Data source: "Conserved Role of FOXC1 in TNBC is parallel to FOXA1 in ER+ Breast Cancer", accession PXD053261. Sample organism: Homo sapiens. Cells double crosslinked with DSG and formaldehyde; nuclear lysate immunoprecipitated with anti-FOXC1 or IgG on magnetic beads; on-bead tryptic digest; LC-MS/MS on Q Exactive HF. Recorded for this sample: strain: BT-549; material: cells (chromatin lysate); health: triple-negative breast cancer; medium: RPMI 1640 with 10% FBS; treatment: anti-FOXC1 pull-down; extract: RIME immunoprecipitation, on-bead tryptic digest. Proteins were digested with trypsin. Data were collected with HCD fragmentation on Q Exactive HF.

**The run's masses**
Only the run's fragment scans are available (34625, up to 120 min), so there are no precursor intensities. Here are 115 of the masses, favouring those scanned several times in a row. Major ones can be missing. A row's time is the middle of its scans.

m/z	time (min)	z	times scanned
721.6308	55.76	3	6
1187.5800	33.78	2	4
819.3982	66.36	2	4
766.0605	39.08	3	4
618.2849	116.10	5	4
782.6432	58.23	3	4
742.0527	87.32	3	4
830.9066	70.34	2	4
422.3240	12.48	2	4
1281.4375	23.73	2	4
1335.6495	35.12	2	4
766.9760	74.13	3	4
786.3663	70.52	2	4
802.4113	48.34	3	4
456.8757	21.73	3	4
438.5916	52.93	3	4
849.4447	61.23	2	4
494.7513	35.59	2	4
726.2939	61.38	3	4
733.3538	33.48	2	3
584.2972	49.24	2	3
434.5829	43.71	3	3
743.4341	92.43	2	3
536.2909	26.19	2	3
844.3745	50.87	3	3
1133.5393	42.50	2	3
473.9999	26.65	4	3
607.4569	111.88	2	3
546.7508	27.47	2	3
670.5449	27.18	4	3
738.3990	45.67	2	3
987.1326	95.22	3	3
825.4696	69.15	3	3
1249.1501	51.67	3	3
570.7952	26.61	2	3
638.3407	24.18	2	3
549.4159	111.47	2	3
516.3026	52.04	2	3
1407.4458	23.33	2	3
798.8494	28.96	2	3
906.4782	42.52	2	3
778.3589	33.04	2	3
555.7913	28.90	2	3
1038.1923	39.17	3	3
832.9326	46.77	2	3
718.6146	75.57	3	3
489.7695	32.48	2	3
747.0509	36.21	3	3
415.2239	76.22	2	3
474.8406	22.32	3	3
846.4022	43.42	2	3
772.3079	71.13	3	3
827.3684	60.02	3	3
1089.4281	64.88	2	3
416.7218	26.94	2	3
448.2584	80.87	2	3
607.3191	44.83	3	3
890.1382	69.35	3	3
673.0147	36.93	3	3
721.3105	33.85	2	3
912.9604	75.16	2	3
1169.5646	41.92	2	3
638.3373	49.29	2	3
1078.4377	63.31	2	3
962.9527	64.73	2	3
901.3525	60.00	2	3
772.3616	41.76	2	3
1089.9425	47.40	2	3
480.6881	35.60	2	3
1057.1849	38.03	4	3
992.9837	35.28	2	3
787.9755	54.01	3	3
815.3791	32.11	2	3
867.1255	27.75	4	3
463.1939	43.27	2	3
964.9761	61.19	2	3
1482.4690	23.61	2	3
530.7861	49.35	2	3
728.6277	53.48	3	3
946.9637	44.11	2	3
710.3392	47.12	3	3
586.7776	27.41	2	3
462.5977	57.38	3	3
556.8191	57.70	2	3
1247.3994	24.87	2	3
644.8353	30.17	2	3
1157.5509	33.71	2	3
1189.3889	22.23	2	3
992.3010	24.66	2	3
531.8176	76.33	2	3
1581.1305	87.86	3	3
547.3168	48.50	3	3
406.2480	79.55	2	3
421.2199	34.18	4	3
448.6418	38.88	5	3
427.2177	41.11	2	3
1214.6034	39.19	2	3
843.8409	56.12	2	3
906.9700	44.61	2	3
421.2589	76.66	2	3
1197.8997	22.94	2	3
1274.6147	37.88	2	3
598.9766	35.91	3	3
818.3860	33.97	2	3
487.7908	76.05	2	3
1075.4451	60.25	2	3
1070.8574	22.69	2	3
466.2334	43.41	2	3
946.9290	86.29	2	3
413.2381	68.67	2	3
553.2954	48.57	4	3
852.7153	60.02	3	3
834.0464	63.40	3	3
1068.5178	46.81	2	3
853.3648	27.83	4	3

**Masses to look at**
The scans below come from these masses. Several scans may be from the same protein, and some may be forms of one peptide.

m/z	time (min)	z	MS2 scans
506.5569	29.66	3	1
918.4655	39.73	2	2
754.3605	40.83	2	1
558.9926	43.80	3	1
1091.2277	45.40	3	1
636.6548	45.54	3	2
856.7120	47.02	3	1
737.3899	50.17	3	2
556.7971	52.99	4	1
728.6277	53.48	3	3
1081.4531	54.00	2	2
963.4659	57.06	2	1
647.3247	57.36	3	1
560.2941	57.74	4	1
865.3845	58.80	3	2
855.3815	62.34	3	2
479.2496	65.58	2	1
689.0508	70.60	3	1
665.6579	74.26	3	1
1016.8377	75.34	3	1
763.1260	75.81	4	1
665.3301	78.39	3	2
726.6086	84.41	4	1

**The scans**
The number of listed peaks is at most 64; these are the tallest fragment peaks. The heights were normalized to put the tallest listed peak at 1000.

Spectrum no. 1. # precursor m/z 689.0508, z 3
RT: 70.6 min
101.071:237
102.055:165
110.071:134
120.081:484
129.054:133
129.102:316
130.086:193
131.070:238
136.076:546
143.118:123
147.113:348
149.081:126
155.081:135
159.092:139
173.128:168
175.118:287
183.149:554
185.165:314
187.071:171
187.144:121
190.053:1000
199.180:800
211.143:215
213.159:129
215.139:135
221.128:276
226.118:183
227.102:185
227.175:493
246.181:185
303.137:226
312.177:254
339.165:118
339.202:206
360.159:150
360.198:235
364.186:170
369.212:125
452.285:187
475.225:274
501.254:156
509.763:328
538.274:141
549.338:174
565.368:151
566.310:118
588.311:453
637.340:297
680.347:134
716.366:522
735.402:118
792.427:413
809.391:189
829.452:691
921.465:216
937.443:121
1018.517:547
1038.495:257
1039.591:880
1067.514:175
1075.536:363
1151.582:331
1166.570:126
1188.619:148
Plausible peptides:
  IIAATIENAQPILQIDNAR isolated at M+1 (tentative)
  IIAATIEN(+0.98)AQPILQIDNAR (speculative)
  IIAATIENAQ(+0.98)PILQIDNAR (speculative)
From: Keratin, type I cytoskeletal 16 (KRT16, P08779) (or a close relative), a common contaminant
Peaks accounted for (top candidate): Imm-Q 101.071 | Imm-E 102.055 | y1 175.118 | a2 199.180 | b2 227.175 | QPI internal 339.202 | y3 360.198 | b5-18 452.285 | y4 475.225 | b6-18 565.368 | y5 588.311 | y6 716.366 | y7 829.452 | y9 1039.591

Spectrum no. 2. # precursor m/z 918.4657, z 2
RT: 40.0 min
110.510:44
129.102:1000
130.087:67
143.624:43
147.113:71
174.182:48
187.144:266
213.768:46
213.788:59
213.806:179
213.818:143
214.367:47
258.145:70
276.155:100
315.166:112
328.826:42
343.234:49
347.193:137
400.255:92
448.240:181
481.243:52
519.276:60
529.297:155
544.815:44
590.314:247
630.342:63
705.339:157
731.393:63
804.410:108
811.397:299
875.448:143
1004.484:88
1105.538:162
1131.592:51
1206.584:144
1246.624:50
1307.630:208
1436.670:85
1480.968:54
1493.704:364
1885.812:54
Plausible peptides:
  TLKGETTTEAVDAATAEK (firm)
From: Immunoglobulin G-binding protein G (spg, P06654, Streptococcus sp.), a common contaminant
Peaks accounted for: y1-18 129.102 | y1-17 130.087 | y1 147.113 | a2 187.144 | y2-18 258.145 | y2 276.155 | KGE internal 315.166 | b3 343.234 | y3 347.193 | b4 400.255 | y4 448.240 | b9^2+ 481.243 | y5 519.276 | b5 529.297 | y6 590.314 | b6 630.342 | y7 705.339 | b7 731.393 | y8 804.410 | y16^2+ 811.397 | y9 875.448 | y10 1004.484 | y11 1105.538 | b11 1131.592 | y12 1206.584 | b12 1246.624 | y13 1307.630 | y14 1436.670 | y15 1493.704

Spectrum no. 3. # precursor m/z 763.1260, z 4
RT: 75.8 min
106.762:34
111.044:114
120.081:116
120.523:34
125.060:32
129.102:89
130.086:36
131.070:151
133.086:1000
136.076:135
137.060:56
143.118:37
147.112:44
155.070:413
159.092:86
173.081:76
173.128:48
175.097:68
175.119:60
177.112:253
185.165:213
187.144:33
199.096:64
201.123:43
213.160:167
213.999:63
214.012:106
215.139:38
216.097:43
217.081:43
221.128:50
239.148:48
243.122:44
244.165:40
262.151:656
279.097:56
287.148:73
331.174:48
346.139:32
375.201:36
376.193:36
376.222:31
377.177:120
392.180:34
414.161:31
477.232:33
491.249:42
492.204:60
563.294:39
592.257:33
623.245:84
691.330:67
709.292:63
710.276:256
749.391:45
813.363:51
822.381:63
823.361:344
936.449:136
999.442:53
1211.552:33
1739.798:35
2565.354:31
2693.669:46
Plausible peptides:
  VLYDAEISQIHQSVTDTNVILSMDN(+0.98)SR (good)
From: Keratin, type II cytoskeletal 2 epidermal (KRT2, P35908) (or a close relative), a common contaminant
Peaks accounted for: Imm-Y 136.076 | y1 175.119 | a2 185.165 | b2 213.160 | y2 262.151 | b3 376.222 | y3 377.177 | LYD internal 392.180 | b4 491.249 | y4 492.204 | y5 623.245 | b6 691.330 | y6 710.276 | y7 823.361 | y8 936.449

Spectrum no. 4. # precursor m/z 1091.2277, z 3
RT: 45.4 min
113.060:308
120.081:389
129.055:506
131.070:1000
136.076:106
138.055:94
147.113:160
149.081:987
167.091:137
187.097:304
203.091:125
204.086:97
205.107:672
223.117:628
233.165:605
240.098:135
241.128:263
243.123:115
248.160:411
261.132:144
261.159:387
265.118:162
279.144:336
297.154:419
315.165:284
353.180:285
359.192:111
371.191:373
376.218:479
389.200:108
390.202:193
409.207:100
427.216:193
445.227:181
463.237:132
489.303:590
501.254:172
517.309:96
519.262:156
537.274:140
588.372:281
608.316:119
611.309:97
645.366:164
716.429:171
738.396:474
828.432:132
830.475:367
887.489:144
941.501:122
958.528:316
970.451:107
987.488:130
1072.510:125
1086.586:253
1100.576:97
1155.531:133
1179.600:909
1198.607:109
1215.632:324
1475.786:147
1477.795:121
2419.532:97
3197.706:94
Plausible peptides:
  FLEQQNQVLQTKWELLQQM(+15.99)NVGTRPIN (speculative)
From: Keratin, type II cytoskeletal 2 epidermal (KRT2, P35908) (or a close relative), a common contaminant, if the peptide is right
Peaks accounted for: Imm-F 120.081 | a2 233.165 | b2 261.159 | b3 390.202 | b8 987.488 | b9 1100.576

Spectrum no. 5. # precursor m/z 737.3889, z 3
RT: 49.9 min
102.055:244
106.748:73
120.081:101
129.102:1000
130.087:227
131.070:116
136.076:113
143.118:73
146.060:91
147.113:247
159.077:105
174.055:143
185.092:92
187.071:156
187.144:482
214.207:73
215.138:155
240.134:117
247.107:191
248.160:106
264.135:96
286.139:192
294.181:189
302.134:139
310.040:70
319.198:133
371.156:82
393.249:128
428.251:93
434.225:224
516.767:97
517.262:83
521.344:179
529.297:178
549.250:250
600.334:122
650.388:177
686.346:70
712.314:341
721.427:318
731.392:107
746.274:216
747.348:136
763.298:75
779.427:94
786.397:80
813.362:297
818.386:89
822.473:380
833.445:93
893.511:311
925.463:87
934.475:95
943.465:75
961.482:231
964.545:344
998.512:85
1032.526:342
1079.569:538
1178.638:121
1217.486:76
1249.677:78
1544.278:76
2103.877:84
Against scan 2, the neutral mass is about 374.23 Da heavier. Recurring here: scan 2's b5, b7 and y1. Shifted by that mass: scan 2's y2 to 650.388 (y5 here), y3 to 721.427 (y6 here), y4 to 822.473 (y7 here), y5 to 893.511 (y8 here), y6 to 964.545 (y9 here).
Plausible peptides:
  TLKGETTTEAVDAATAEKVFK (firm)
From: Immunoglobulin G-binding protein G (spg, P06654, Streptococcus sp.), a common contaminant
Peaks accounted for: Imm-E 102.055 | Imm-F 120.081 | y1-18 129.102 | y1-17 130.087 | y1 147.113 | GE-28 internal 159.077 | GE internal 187.071 | a2 187.144 | b2 215.138 | AVD internal 286.139 | y2 294.181 | TEA internal 302.134 | y3 393.249 | LKGE internal 428.251 | b10^2+ 516.767 | y4 521.344 | b5 529.297 | y5 650.388 | y6 721.427 | b7 731.392 | y7 822.473 | y8 893.511 | y18-18^2+ 925.463 | y18^2+ 934.475 | b9-18 943.465 | b9 961.482 | y9 964.545 | y19^2+ 998.512 | b10 1032.526 | y10 1079.569 | y11 1178.638 | y12 1249.677

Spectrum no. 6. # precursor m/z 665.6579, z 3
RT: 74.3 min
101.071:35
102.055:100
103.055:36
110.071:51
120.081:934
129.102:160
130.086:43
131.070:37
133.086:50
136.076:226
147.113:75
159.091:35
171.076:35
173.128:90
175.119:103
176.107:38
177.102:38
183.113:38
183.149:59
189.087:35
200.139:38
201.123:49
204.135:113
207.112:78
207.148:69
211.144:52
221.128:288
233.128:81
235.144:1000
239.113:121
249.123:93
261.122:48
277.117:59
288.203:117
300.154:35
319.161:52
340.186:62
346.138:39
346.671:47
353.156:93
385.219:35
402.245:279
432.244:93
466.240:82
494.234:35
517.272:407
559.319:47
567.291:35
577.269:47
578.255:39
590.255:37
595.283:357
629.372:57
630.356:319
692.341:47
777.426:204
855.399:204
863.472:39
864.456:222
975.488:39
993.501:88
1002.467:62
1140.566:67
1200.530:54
Plausible peptides:
  THNLEPYFESFIN(+0.98)NLR (firm)
From: Keratin, type II cytoskeletal 1 (KRT1, P04264) (or a close relative), a common contaminant
Peaks accounted for: Imm-E 102.055 | Imm-H 110.071 | Imm-F 120.081 | Imm-Y 136.076 | y1 175.119 | PY-28 internal 233.128 | b2 239.113 | FE-28 internal 249.123 | PY internal 261.122 | FE internal 277.117 | y2 288.203 | LEP internal 340.186 | b6^2+ 346.671 | b3 353.156 | y3-17 385.219 | y3 402.245 | b4 466.240 | HNLE internal 494.234 | y4 517.272 | a5 567.291 | b5-18 577.269 | b5-17 578.255 | b5 595.283 | y5 630.356 | b6 692.341 | y6 777.426 | b7 855.399 | y7 864.456 | y8-18 975.488 | y8 993.501 | b8 1002.467 | y9 1140.566 | b10-18 1200.530

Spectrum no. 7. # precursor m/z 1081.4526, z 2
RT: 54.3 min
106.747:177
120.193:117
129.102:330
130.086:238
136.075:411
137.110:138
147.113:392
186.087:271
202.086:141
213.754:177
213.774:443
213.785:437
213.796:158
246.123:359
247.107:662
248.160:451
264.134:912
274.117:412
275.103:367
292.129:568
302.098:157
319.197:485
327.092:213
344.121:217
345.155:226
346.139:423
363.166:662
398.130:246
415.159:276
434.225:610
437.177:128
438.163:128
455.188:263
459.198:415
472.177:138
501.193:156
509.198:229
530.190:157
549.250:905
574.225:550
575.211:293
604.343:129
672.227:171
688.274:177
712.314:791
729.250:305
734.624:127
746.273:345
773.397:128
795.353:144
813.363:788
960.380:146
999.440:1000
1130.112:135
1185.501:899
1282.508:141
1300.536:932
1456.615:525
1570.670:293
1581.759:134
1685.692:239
Plausible peptides:
  QYANDNGVDGEWTYDDATK (firm)
From: Immunoglobulin G-binding protein G (spg, P06654, Streptococcus sp.), a common contaminant
Peaks accounted for: y1-18 129.102 | y1-17 130.086 | Imm-Y 136.075 | y1 147.113 | AN internal 186.087 | y2 248.160 | a2 264.134 | b2-18 274.117 | b2-17 275.103 | b2 292.129 | DGE internal 302.098 | y3 319.197 | NDN internal 344.121 | b3-18 345.155 | b3-17 346.139 | b3 363.166 | ANDN internal 415.159 | y4 434.225 | b4-18 459.198 | y5 549.250 | b5-18 574.225 | b5-17 575.211 | b6-18 688.274 | y6 712.314 | b7-17 746.273 | y7-18 795.353 | y7 813.363 | y8 999.440 | y10 1185.501 | y11 1300.536 | y13 1456.615 | y14 1570.670 | y15 1685.692

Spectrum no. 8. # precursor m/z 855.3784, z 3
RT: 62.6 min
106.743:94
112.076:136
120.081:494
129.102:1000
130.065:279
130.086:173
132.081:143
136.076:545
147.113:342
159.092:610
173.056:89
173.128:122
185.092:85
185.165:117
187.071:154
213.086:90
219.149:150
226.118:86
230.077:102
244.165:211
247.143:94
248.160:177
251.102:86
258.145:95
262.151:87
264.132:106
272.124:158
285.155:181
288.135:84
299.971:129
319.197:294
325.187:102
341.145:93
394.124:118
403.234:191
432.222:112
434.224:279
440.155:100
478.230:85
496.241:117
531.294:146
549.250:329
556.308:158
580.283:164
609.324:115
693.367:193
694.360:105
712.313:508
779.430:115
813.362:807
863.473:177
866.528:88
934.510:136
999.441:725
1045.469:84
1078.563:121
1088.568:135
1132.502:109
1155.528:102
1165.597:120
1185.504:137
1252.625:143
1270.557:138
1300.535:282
Compared with scan 7, this peptide measures about 402.22 Da heavier. The peaks in common include scan 7's y3, y4, y5, y6, y7, y8, y10 and y11. Moved by the same mass: that scan's b2 to 694.360 (b5 here).
Plausible peptides:
  VFK(+27.99)QYANDNGVDGEWTYDDATK (good)
From: Immunoglobulin G-binding protein G (spg, P06654, Streptococcus sp.), a common contaminant
Peaks accounted for: Imm-F 120.081 | y1-18 129.102 | y1-17 130.086 | Imm-Y 136.076 | y1 147.113 | Imm-W 159.092 | DG internal 173.056 | GE internal 187.071 | a2 219.149 | ND internal 230.077 | b2 247.143 | y2 248.160 | GVD internal 272.124 | K(+27.99)Q internal 285.155 | WT internal 288.135 | y3 319.197 | YDD internal 394.124 | b3 403.234 | FK(+27.99)Q internal 432.222 | y4 434.224 | b4 531.294 | y5 549.250 | b5 694.360 | y6 712.313 | y7 813.362 | y8 999.441 | y10 1185.504 | y11 1300.535

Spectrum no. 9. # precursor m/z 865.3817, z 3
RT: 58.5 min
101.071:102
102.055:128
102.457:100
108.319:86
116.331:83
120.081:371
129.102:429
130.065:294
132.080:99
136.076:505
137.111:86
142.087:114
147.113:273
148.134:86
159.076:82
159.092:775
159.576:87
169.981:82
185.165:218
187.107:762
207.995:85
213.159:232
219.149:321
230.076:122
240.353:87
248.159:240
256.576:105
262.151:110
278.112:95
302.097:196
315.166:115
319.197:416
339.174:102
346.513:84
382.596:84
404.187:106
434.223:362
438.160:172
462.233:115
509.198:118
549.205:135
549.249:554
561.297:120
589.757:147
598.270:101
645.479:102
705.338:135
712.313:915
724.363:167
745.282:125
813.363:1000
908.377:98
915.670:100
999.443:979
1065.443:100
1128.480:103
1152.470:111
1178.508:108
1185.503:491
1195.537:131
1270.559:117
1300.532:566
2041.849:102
Relative to scan 8, the neutral mass is about 30.01 Da heavier. Recurring here: that scan's y3, y4, y5, y6, y7, y8, y10 and y11. Moved by the same mass: that scan's b4 to 561.297, b5 to 724.363.
Plausible peptides:
  VFK(+58.01)QYANDNGVDGEWTYDDATK (fair)
From: Immunoglobulin G-binding protein G (spg, P06654, Streptococcus sp.), a common contaminant, if the peptide is right
Peaks accounted for: Imm-Q 101.071 | Imm-E 102.055 | Imm-F 120.081 | y1-18 129.102 | Imm-Y 136.076 | y1 147.113 | Imm-W 159.092 | a2 219.149 | ND internal 230.076 | y2 248.159 | DGE internal 302.097 | K(+58.01)Q internal 315.166 | y3 319.197 | y4 434.223 | FK(+58.01)Q internal 462.233 | y5 549.249 | b4 561.297 | b10-17^2+ 589.757 | b10^2+ 598.270 | y6 712.313 | b5 724.363 | y7 813.363 | y8 999.443 | y9 1128.480 | b10-17 1178.508 | y10 1185.503 | b10 1195.537 | y11 1300.532

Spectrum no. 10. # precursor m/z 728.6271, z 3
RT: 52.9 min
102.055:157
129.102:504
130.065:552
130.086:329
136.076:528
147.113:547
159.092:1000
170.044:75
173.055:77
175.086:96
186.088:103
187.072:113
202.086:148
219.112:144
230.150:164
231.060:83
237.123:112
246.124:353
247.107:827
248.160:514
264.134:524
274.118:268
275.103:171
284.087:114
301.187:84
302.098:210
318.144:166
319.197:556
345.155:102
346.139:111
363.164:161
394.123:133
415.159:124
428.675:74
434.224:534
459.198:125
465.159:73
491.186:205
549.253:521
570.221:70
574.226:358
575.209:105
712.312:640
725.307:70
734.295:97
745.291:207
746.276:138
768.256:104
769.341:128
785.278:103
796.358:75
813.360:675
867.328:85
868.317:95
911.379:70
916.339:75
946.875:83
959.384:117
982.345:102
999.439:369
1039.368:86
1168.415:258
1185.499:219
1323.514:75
Relative to scan 7, this peptide measures about 21.97 Da heavier. The peaks in common include that scan's y2, y3, y4, y5, y6, y7, y8 and y10.
Plausible peptides:
  QYANDNGVDGEWTYDDATK + a sodium ion in place of a proton (+21.982 Da) (site open) (good)
From: Immunoglobulin G-binding protein G (spg, P06654, Streptococcus sp.), a common contaminant
Peaks accounted for: Imm-E 102.055 | y1-18 129.102 | y1-17 130.086 | Imm-Y 136.076 | y1 147.113 | Imm-W 159.092 | DG internal 173.055 | AN internal 186.088 | GE internal 187.072 | y2-18 230.150 | DD internal 231.060 | y2 248.160 | a2 264.134 | b2-18 274.118 | b2-17 275.103 | DGE-18 internal 284.087 | y3-18 301.187 | DGE internal 302.098 | y3 319.197 | b3-18 345.155 | b3-17 346.139 | b3 363.164 | YDD internal 394.123 | y4 434.224 | b4-18 459.198 | YDDA internal 465.159 | y5 549.253 | y6 712.312 | b7-17 768.256 | b7 785.278 | y7 813.360 | b8-17 867.328 | y17^2+ 946.875 | b9-17 982.345 | y8 999.439 | b10-17 1039.368 | b11-17 1168.415 | y10 1185.499

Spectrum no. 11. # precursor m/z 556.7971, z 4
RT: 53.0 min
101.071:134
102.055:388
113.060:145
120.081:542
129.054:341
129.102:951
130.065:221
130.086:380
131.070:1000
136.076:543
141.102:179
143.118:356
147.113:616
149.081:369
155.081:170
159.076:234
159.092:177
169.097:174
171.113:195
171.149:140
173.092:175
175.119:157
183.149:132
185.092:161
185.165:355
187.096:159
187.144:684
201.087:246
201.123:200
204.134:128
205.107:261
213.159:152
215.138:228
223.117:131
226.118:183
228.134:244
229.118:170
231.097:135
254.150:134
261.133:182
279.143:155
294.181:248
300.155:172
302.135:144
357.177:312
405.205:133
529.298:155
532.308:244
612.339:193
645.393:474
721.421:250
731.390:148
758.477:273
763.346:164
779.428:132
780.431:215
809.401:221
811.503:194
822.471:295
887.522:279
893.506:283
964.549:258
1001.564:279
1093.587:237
Plausible peptides: unassigned

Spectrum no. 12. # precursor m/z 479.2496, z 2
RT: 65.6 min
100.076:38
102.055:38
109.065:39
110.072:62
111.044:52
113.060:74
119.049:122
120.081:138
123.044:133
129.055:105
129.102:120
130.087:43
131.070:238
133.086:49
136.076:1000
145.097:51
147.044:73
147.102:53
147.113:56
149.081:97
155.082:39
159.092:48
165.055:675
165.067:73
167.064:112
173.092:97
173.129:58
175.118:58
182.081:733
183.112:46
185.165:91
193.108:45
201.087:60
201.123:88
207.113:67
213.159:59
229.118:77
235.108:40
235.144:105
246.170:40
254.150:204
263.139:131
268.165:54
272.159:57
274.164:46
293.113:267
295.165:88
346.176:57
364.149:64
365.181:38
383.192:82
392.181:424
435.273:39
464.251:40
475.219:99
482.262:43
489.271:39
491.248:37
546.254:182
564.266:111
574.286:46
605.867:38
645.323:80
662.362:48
Plausible peptides:
  ATVYEVIY (firm)
From: Transducin-like enhancer protein 1 (TLE1, Q04724) (or a close relative)
Peaks accounted for: Imm-E 102.055 | Imm-Y 136.076 | a2 145.097 | b2-18 155.082 | b2 173.092 | y1 182.081 | b3-18 254.150 | b3 272.159 | y2 295.165 | VYE internal 392.181 | VYEV internal 491.248 | b5-18 546.254 | b5 564.266 | b6-18 645.323

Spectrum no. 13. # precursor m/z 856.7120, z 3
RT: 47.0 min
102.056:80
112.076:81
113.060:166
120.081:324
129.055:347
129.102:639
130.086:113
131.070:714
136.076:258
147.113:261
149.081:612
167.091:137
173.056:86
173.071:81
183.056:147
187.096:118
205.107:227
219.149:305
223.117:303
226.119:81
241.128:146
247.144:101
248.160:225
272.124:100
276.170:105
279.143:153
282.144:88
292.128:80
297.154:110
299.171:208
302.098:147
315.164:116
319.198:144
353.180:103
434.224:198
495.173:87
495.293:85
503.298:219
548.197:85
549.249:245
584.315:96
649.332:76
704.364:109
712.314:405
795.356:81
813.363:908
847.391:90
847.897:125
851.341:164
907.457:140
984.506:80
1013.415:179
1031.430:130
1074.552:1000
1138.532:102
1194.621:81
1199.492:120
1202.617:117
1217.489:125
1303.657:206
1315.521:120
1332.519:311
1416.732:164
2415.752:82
Against scan 8, this peptide measures about 4.00 Da heavier. The peaks in common include that scan's b2, y1, y2, y3, y4, y5, y6 and y7.
Plausible peptides:
  VFKQYANDNGVDGEW(+31.99)TYDDATK (good)
From: Immunoglobulin G-binding protein G (spg, P06654, Streptococcus sp.), a common contaminant
Peaks accounted for: Imm-E 102.056 | Imm-F 120.081 | y1-18 129.102 | y1-17 130.086 | Imm-Y 136.076 | y1 147.113 | a2 219.149 | b2 247.144 | y2 248.160 | GVD internal 272.124 | DGE internal 302.098 | y3 319.198 | y4 434.224 | TYDD internal 495.173 | b4 503.298 | y5 549.249 | b5-17 649.332 | y6 712.314 | y7-18 795.356 | y7 813.363 | y8-18 1013.415 | y8 1031.430 | y10-18 1199.492 | y10 1217.489 | y11 1332.519

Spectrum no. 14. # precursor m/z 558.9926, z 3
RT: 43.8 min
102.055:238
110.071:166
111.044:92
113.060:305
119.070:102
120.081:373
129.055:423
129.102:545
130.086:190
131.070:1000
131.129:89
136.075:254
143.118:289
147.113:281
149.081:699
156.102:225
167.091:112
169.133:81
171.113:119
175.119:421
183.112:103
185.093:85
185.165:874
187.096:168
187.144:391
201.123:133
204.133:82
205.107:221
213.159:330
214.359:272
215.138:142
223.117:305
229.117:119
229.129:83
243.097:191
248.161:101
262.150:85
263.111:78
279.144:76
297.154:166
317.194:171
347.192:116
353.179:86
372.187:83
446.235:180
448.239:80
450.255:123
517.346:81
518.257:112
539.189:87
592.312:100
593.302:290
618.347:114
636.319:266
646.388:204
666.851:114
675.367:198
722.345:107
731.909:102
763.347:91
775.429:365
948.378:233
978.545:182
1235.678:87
Plausible peptides:
  LVINGK(+72.02)TLKGETTTK (fair)
From: Immunoglobulin G-binding protein G (spg, P06654, Streptococcus sp.), a common contaminant, if the peptide is right
Peaks accounted for: Imm-E 102.055 | y1-18 129.102 | y1-17 130.086 | y1 147.113 | a2 185.165 | b2 213.159 | y2 248.161 | NGK(+72.02) internal 372.187 | y4 450.255 | y11^2+ 618.347 | y6 636.319 | y12-17^2+ 666.851 | y12^2+ 675.367 | y13^2+ 731.909 | y9 978.545 | y11 1235.678

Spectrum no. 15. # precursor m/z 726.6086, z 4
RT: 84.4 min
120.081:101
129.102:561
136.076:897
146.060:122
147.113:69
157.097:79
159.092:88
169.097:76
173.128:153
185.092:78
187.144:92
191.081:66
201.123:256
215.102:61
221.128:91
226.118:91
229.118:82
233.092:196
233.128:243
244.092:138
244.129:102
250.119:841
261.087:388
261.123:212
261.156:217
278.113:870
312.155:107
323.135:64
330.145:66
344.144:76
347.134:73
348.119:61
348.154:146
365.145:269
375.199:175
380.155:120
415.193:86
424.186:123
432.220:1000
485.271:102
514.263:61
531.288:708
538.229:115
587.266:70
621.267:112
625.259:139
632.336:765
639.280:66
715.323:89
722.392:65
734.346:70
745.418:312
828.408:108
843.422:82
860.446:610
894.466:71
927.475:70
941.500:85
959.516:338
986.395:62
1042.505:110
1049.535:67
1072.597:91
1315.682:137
Plausible peptides:
  NYSPYYNTIDDLKDQIVDLTVGNNK isolated at M+1 (fair)
  NYSPYYN(+0.98)TIDDLKDQIVDLTVGNNK (speculative)
Either deamidation, or the instrument picked a heavier isotope.
From: Keratin, type I cytoskeletal 9 (KRT9, P35527) (or a close relative), a common contaminant
Peaks accounted for (top candidate): y1-18 129.102 | Imm-Y 136.076 | y1 147.113 | VG internal 157.097 | TV-28 internal 173.128 | SP internal 185.092 | TV internal 201.123 | VD internal 215.102 | ID internal 229.118 | PY-28 internal 233.128 | DQ internal 244.092 | y2-17 244.129 | a2 250.119 | b2-17 261.087 | PY internal 261.123 | y2 261.156 | b2 278.113 | YSP-18 internal 330.145 | IDD internal 344.144 | b3-18 347.134 | b3-17 348.119 | YSP internal 348.154 | b3 365.145 | y3 375.199 | y4-17 415.193 | PYY internal 424.186 | y4 432.220 | LKDQ internal 485.271 | y5-17 514.263 | y5 531.288 | PYYN internal 538.229 | b5 625.259 | y6 632.336 | PYYNT internal 639.280 | y13^2+ 722.392 | y7 745.418 | y8-17 843.422 | y8 860.446 | y9-18 941.500 | y9 959.516 | b8-17 986.395 | y19-17^2+ 1049.535 | y10 1072.597 | y12 1315.682

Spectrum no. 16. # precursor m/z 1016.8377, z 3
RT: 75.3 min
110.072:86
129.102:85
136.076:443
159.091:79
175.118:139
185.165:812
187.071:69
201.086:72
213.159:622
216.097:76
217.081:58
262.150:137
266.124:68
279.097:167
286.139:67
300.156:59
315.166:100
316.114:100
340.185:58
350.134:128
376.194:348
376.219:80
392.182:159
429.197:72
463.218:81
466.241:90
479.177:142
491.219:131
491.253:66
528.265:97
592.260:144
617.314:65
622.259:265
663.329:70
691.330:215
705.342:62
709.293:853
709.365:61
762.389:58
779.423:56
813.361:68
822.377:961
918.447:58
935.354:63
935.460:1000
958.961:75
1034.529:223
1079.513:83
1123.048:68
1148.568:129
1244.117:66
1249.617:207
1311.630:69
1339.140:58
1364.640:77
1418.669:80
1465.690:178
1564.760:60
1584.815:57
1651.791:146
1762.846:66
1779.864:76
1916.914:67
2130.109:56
Compared with scan 3, this peptide measures about 0.98 Da lighter. Shared peaks include scan 3's b2, b3, b4, b6, y1 and y2. Shifted by that mass: that scan's y3 to 376.194, y4 to 491.219, y5 to 622.259, y6 to 709.293, y7 to 822.377.
Plausible peptides:
  VLYDAEISQIHQSVTDTNVILSMDNSR (firm)
From: Keratin, type II cytoskeletal 2 epidermal (KRT2, P35908) (or a close relative), a common contaminant
Peaks accounted for: Imm-H 110.072 | Imm-Y 136.076 | y1 175.118 | a2 185.165 | DA internal 187.071 | AE internal 201.086 | b2 213.159 | SQ internal 216.097 | TD internal 217.081 | y2 262.150 | HQ internal 266.124 | YD internal 279.097 | QSV internal 315.166 | DAE internal 316.114 | YDA internal 350.134 | y3 376.194 | b3 376.219 | LYD internal 392.182 | DAEI internal 429.197 | LYDA internal 463.218 | SQIH internal 466.241 | YDAE internal 479.177 | y4 491.219 | b4 491.253 | y5 622.259 | a6 663.329 | b6 691.330 | y6 709.293 | y7 822.377 | y8 935.460 | y17^2+ 958.961 | y9 1034.529 | y20^2+ 1123.048 | y10 1148.568 | y22^2+ 1244.117 | y11 1249.617 | y12 1364.640 | y25^2+ 1418.669 | y13 1465.690 | y14 1564.760 | y15 1651.791 | y16 1779.864 | y17 1916.914

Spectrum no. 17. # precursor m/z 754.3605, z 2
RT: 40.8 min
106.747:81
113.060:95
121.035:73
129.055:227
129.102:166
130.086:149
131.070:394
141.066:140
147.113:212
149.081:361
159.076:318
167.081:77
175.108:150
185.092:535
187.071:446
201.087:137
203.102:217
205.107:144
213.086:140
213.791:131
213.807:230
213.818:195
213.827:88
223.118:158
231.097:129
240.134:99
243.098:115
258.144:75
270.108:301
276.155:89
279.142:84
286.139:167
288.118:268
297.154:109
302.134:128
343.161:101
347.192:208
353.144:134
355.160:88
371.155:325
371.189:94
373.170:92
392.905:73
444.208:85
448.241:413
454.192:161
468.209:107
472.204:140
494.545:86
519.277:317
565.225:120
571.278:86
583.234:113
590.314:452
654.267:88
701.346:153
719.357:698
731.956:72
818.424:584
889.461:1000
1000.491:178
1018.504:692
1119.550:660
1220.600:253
Plausible peptides: not identified

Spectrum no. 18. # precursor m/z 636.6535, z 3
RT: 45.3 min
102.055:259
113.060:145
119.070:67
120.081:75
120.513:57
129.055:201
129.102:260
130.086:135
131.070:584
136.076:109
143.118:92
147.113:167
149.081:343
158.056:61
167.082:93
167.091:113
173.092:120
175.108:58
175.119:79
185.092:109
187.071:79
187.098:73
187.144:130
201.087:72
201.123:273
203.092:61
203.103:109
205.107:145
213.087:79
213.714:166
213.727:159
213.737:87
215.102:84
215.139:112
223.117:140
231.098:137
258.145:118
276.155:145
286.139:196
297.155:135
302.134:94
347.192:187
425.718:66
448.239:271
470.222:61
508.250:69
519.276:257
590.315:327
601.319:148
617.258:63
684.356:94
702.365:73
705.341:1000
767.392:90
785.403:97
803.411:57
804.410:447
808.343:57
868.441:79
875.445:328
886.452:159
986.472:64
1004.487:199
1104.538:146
Compared with scan 2, the neutral mass is about 72.02 Da heavier. Shared peaks include scan 2's y3, y4, y5, y6, y7, y8, y9 and y10. Moved by the same mass: scan 2's b5 to 601.319, b6 to 702.365, b7 to 803.411.
Plausible peptides:
  TLK(+72.02)GETTTEAVDAATAEK (tentative)
From: Immunoglobulin G-binding protein G (spg, P06654, Streptococcus sp.), a common contaminant, if the peptide is right
Peaks accounted for: Imm-E 102.055 | y1-18 129.102 | y1-17 130.086 | y1 147.113 | AT internal 173.092 | TT-28 internal 175.108 | TT-18 internal 185.092 | GE internal 187.071 | a2 187.144 | EA internal 201.087 | TT internal 203.103 | ET-18 internal 213.087 | VD internal 215.102 | b2 215.139 | ET internal 231.098 | y2-18 258.145 | y2 276.155 | AVD internal 286.139 | TEA internal 302.134 | y3 347.192 | y4 448.239 | b9-18^2+ 508.250 | y5 519.276 | y6 590.315 | b5 601.319 | b6-18 684.356 | b6 702.365 | y7 705.341 | b7-18 785.403 | b7 803.411 | y8 804.410 | y9 875.445 | b8-18 886.452 | y10-18 986.472 | y10 1004.487 | b10 1104.538

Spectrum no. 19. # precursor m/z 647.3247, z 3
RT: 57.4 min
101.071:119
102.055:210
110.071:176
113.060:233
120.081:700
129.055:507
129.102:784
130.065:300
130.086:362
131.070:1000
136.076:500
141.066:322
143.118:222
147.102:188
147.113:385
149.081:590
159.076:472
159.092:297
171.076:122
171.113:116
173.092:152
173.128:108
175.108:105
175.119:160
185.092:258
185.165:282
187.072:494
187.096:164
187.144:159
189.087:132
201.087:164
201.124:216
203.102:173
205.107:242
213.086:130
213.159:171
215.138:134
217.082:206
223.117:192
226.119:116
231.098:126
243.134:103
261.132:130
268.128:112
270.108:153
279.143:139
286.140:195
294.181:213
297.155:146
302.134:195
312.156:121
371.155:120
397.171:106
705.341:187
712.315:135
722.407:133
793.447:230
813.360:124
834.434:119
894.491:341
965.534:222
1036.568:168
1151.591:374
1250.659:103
Plausible peptides:
  GETTTEAVDAATAEK(+72.02)VFK (fair)
From: Immunoglobulin G-binding protein G (spg, P06654, Streptococcus sp.), a common contaminant, if the peptide is right
Peaks accounted for: Imm-E 102.055 | Imm-F 120.081 | y1-18 129.102 | y1-17 130.086 | y1 147.113 | a2 159.076 | b2 187.072 | b3-18 270.108 | AVD internal 286.140 | y2 294.181 | TEA internal 302.134 | b4-18 371.155 | y5 722.407 | y6 793.447 | y7 894.491 | y8 965.534 | y9 1036.568 | y10 1151.591 | y11 1250.659

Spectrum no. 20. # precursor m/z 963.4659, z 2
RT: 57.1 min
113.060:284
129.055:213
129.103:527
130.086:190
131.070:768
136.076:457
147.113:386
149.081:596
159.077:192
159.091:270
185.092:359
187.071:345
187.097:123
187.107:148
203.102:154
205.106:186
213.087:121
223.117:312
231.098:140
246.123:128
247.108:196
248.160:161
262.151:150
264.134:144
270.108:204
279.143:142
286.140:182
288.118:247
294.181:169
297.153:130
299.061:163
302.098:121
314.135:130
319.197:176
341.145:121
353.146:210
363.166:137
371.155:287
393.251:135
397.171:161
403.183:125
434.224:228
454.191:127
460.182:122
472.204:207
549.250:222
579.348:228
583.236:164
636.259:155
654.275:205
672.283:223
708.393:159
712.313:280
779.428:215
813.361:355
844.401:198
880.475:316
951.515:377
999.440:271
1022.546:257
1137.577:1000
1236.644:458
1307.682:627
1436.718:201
Compared with scan 5, the neutral mass is about 284.23 Da lighter. Shared peaks include scan 5's y1, y2 and y3.
Plausible peptides:
  GETTTEAVDAATAEK(+58.01)VFK (fair)
From: Immunoglobulin G-binding protein G (spg, P06654, Streptococcus sp.), a common contaminant, if the peptide is right
Peaks accounted for: y1-18 129.103 | y1-17 130.086 | y1 147.113 | a2 159.077 | TT-18 internal 185.092 | b2 187.071 | TT internal 203.102 | ET-18 internal 213.087 | ET internal 231.098 | b3-18 270.108 | AVD internal 286.140 | b3 288.118 | y2 294.181 | b4-18 371.155 | y3 393.251 | TTEA internal 403.183 | b5-18 472.204 | y4 579.348 | b7-18 672.283 | y5 708.393 | y6 779.428 | y7 880.475 | y8 951.515 | y9 1022.546 | y10 1137.577 | y11 1236.644 | y12 1307.682 | y13 1436.718

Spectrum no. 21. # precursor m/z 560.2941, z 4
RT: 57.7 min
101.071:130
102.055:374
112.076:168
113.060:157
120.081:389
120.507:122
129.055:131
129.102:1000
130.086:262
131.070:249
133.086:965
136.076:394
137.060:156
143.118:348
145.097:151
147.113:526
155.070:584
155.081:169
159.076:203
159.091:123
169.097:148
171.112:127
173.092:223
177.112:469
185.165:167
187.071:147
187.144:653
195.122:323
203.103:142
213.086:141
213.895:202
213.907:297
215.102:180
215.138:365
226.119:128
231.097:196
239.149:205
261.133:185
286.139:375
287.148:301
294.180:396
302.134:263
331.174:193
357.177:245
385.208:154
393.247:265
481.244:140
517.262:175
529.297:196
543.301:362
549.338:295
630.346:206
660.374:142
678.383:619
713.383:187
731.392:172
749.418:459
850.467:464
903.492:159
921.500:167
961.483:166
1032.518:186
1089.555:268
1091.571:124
Relative to scan 5, this peptide measures about 28.00 Da heavier. The peaks in common include scan 5's b2, b5, b7, b9, b10, y1, y2 and y3. Shifted by that mass: scan 5's y4 to 549.338, y5 to 678.383, y6 to 749.418, y7 to 850.467, y8 to 921.500.
Plausible peptides:
  TLKGETTTEAVDAATAEK(+27.99)VFK (good)
From: Immunoglobulin G-binding protein G (spg, P06654, Streptococcus sp.), a common contaminant
Peaks accounted for: Imm-E 102.055 | Imm-F 120.081 | y1-18 129.102 | y1-17 130.086 | y1 147.113 | a2 187.144 | b2 215.138 | AVD internal 286.139 | y2 294.180 | TEA internal 302.134 | AEK(+27.99) internal 357.177 | EK(+27.99)V internal 385.208 | y3 393.247 | b9^2+ 481.244 | b5 529.297 | y4 549.338 | b6 630.346 | y5-18 660.374 | y5 678.383 | b7-18 713.383 | b7 731.392 | y6 749.418 | y7 850.467 | y8-18 903.492 | y8 921.500 | b9 961.483 | b10 1032.518 | y10-18 1089.555

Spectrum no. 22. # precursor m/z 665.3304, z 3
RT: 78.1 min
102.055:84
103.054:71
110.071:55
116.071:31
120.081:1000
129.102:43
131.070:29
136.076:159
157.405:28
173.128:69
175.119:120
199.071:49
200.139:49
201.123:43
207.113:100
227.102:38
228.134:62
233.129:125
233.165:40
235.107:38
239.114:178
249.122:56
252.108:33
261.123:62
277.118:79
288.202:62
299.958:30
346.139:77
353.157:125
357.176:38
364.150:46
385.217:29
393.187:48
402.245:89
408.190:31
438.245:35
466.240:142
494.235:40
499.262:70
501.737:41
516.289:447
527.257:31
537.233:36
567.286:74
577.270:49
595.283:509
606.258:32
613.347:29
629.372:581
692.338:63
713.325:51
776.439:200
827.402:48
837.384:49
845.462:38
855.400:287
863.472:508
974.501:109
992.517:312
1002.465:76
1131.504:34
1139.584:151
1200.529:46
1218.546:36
Against scan 6, the neutral mass is about 0.98 Da lighter. The peaks in common include that scan's b4, b5, b6, b7, b8, y1, y2 and y3. Moved by the same mass: scan 6's y4 to 516.289, y5 to 629.372, y6 to 776.439, y7 to 863.472, y8 to 992.517.
Plausible peptides:
  THNLEPYFESFINNLR (firm)
From: Keratin, type II cytoskeletal 1 (KRT1, P04264) (or a close relative), a common contaminant
Peaks accounted for: Imm-E 102.055 | Imm-H 110.071 | Imm-F 120.081 | Imm-Y 136.076 | y1 175.119 | NL-28 internal 200.139 | SF-28 internal 207.113 | EP internal 227.102 | NL internal 228.134 | PY-28 internal 233.129 | SF internal 235.107 | b2 239.114 | FE-28 internal 249.122 | HN internal 252.108 | PY internal 261.123 | FE internal 277.118 | y2 288.202 | FES-18 internal 346.139 | b3 353.157 | NLE internal 357.176 | FES internal 364.150 | y3-17 385.217 | y3 402.245 | PYF internal 408.190 | a4 438.245 | b4 466.240 | HNLE internal 494.235 | y4-17 499.262 | b8^2+ 501.737 | y4 516.289 | EPYF internal 537.233 | a5 567.286 | b5-18 577.270 | b5 595.283 | y5 629.372 | b6 692.338 | y6 776.439 | a7 827.402 | b7-18 837.384 | y7-18 845.462 | b7 855.400 | y7 863.472 | y8-18 974.501 | y8 992.517 | b8 1002.465 | b9 1131.504 | y9 1139.584 | b10-18 1200.529 | b10 1218.546

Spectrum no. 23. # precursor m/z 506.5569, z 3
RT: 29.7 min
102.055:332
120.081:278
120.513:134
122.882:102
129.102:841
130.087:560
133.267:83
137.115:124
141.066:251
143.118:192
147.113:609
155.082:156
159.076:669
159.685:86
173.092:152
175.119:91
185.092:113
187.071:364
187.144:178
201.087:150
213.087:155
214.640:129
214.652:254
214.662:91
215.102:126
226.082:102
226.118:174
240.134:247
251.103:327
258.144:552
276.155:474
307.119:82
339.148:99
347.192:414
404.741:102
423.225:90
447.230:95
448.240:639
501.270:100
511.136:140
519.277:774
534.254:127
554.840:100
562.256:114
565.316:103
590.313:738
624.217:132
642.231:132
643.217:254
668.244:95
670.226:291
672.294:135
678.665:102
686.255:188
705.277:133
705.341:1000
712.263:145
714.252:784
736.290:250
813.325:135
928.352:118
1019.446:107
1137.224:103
Compared with scan 2, this peptide measures about 318.27 Da lighter. The peaks in common include that scan's y1, y2, y3, y4, y5, y6 and y7. Moved by the same mass: that scan's b11 to 813.325 (b8 here), b12 to 928.352 (b9 here).
Plausible peptides:
  GETTTEAVDAATAEK and an aluminium ion in place of three protons (+23.958 Da), position not fixed by the fragments (good)
From: Immunoglobulin G-binding protein G (spg, P06654, Streptococcus sp.), a common contaminant
Peaks accounted for: Imm-E 102.055 | y1-18 129.102 | y1-17 130.087 | y1 147.113 | AT-18 internal 155.082 | a2 159.076 | AT internal 173.092 | b2 187.071 | AE internal 201.087 | VD internal 215.102 | y2-18 258.144 | y2 276.155 | y3 347.192 | y4 448.240 | y5-18 501.270 | y5 519.277 | y6 590.313 | b6 643.217 | a7 686.255 | y7 705.341 | b7 714.252 | b8 813.325 | b9 928.352

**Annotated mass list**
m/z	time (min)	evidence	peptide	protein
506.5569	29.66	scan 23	GETTTEAVDAATAEK with an aluminium ion in place of three protons (+23.958 Da) (unlocalised)	spg of Streptococcus sp., a contaminant
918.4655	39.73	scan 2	TLKGETTTEAVDAATAEK	spg of Streptococcus sp., a contaminant
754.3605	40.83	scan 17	unlabelled	-
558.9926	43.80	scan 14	LVINGK(+72.02)TLKGETTTK (uncertain)	spg of Streptococcus sp., a contaminant, if the peptide is right
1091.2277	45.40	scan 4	FLEQQNQVLQTKWELLQQM(+15.99)NVGTRPIN (only a guess)	KRT2 (or a close relative), a contaminant, if the peptide is right
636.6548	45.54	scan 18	TLK(+72.02)GETTTEAVDAATAEK (uncertain)	spg of Streptococcus sp., a contaminant, if the peptide is right
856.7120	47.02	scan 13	VFKQYANDNGVDGEW(+31.99)TYDDATK	spg of Streptococcus sp., a contaminant
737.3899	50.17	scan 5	TLKGETTTEAVDAATAEKVFK	spg of Streptococcus sp., a contaminant
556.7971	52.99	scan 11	unlabelled	-
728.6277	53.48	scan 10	QYANDNGVDGEWTYDDATK, carrying a sodium ion in place of a proton (+21.982 Da) at an undetermined site	spg of Streptococcus sp., a contaminant
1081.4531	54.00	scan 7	QYANDNGVDGEWTYDDATK	spg of Streptococcus sp., a contaminant
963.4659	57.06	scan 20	GETTTEAVDAATAEK(+58.01)VFK (uncertain)	spg of Streptococcus sp., a contaminant, if the peptide is right
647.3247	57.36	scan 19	GETTTEAVDAATAEK(+72.02)VFK (uncertain)	spg of Streptococcus sp., a contaminant, if the peptide is right
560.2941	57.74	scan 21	TLKGETTTEAVDAATAEK(+27.99)VFK	spg of Streptococcus sp., a contaminant
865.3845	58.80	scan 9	VFK(+58.01)QYANDNGVDGEWTYDDATK (uncertain)	spg of Streptococcus sp., a contaminant, if the peptide is right
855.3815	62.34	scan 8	VFK(+27.99)QYANDNGVDGEWTYDDATK	spg of Streptococcus sp., a contaminant
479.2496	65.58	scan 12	ATVYEVIY	TLE1 (or a close relative)
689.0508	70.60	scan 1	IIAATIENAQPILQIDNAR isolated at M+1 (modification uncertain)	KRT16 (or a close relative), a contaminant
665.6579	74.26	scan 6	THNLEPYFESFIN(+0.98)NLR	KRT1 (or a close relative), a contaminant
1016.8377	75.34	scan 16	VLYDAEISQIHQSVTDTNVILSMDNSR	KRT2 (or a close relative), a contaminant
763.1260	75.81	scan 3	VLYDAEISQIHQSVTDTNVILSMDN(+0.98)SR	KRT2 (or a close relative), a contaminant
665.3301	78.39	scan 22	THNLEPYFESFINNLR	KRT1 (or a close relative), a contaminant
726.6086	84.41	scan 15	NYSPYYNTIDDLKDQIVDLTVGNNK isolated at M+1 (uncertain)	KRT9 (or a close relative), a contaminant

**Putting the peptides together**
- Scans 2, 5, 7, 8, 10, 13, 21 and 23: 5 peptides of Immunoglobulin G-binding protein G (spg, P06654, Streptococcus sp.), a common contaminant. These scans cover residues 237-276 of its 448 residues. Scans 9, 14, 18, 19 and 20 may belong here too.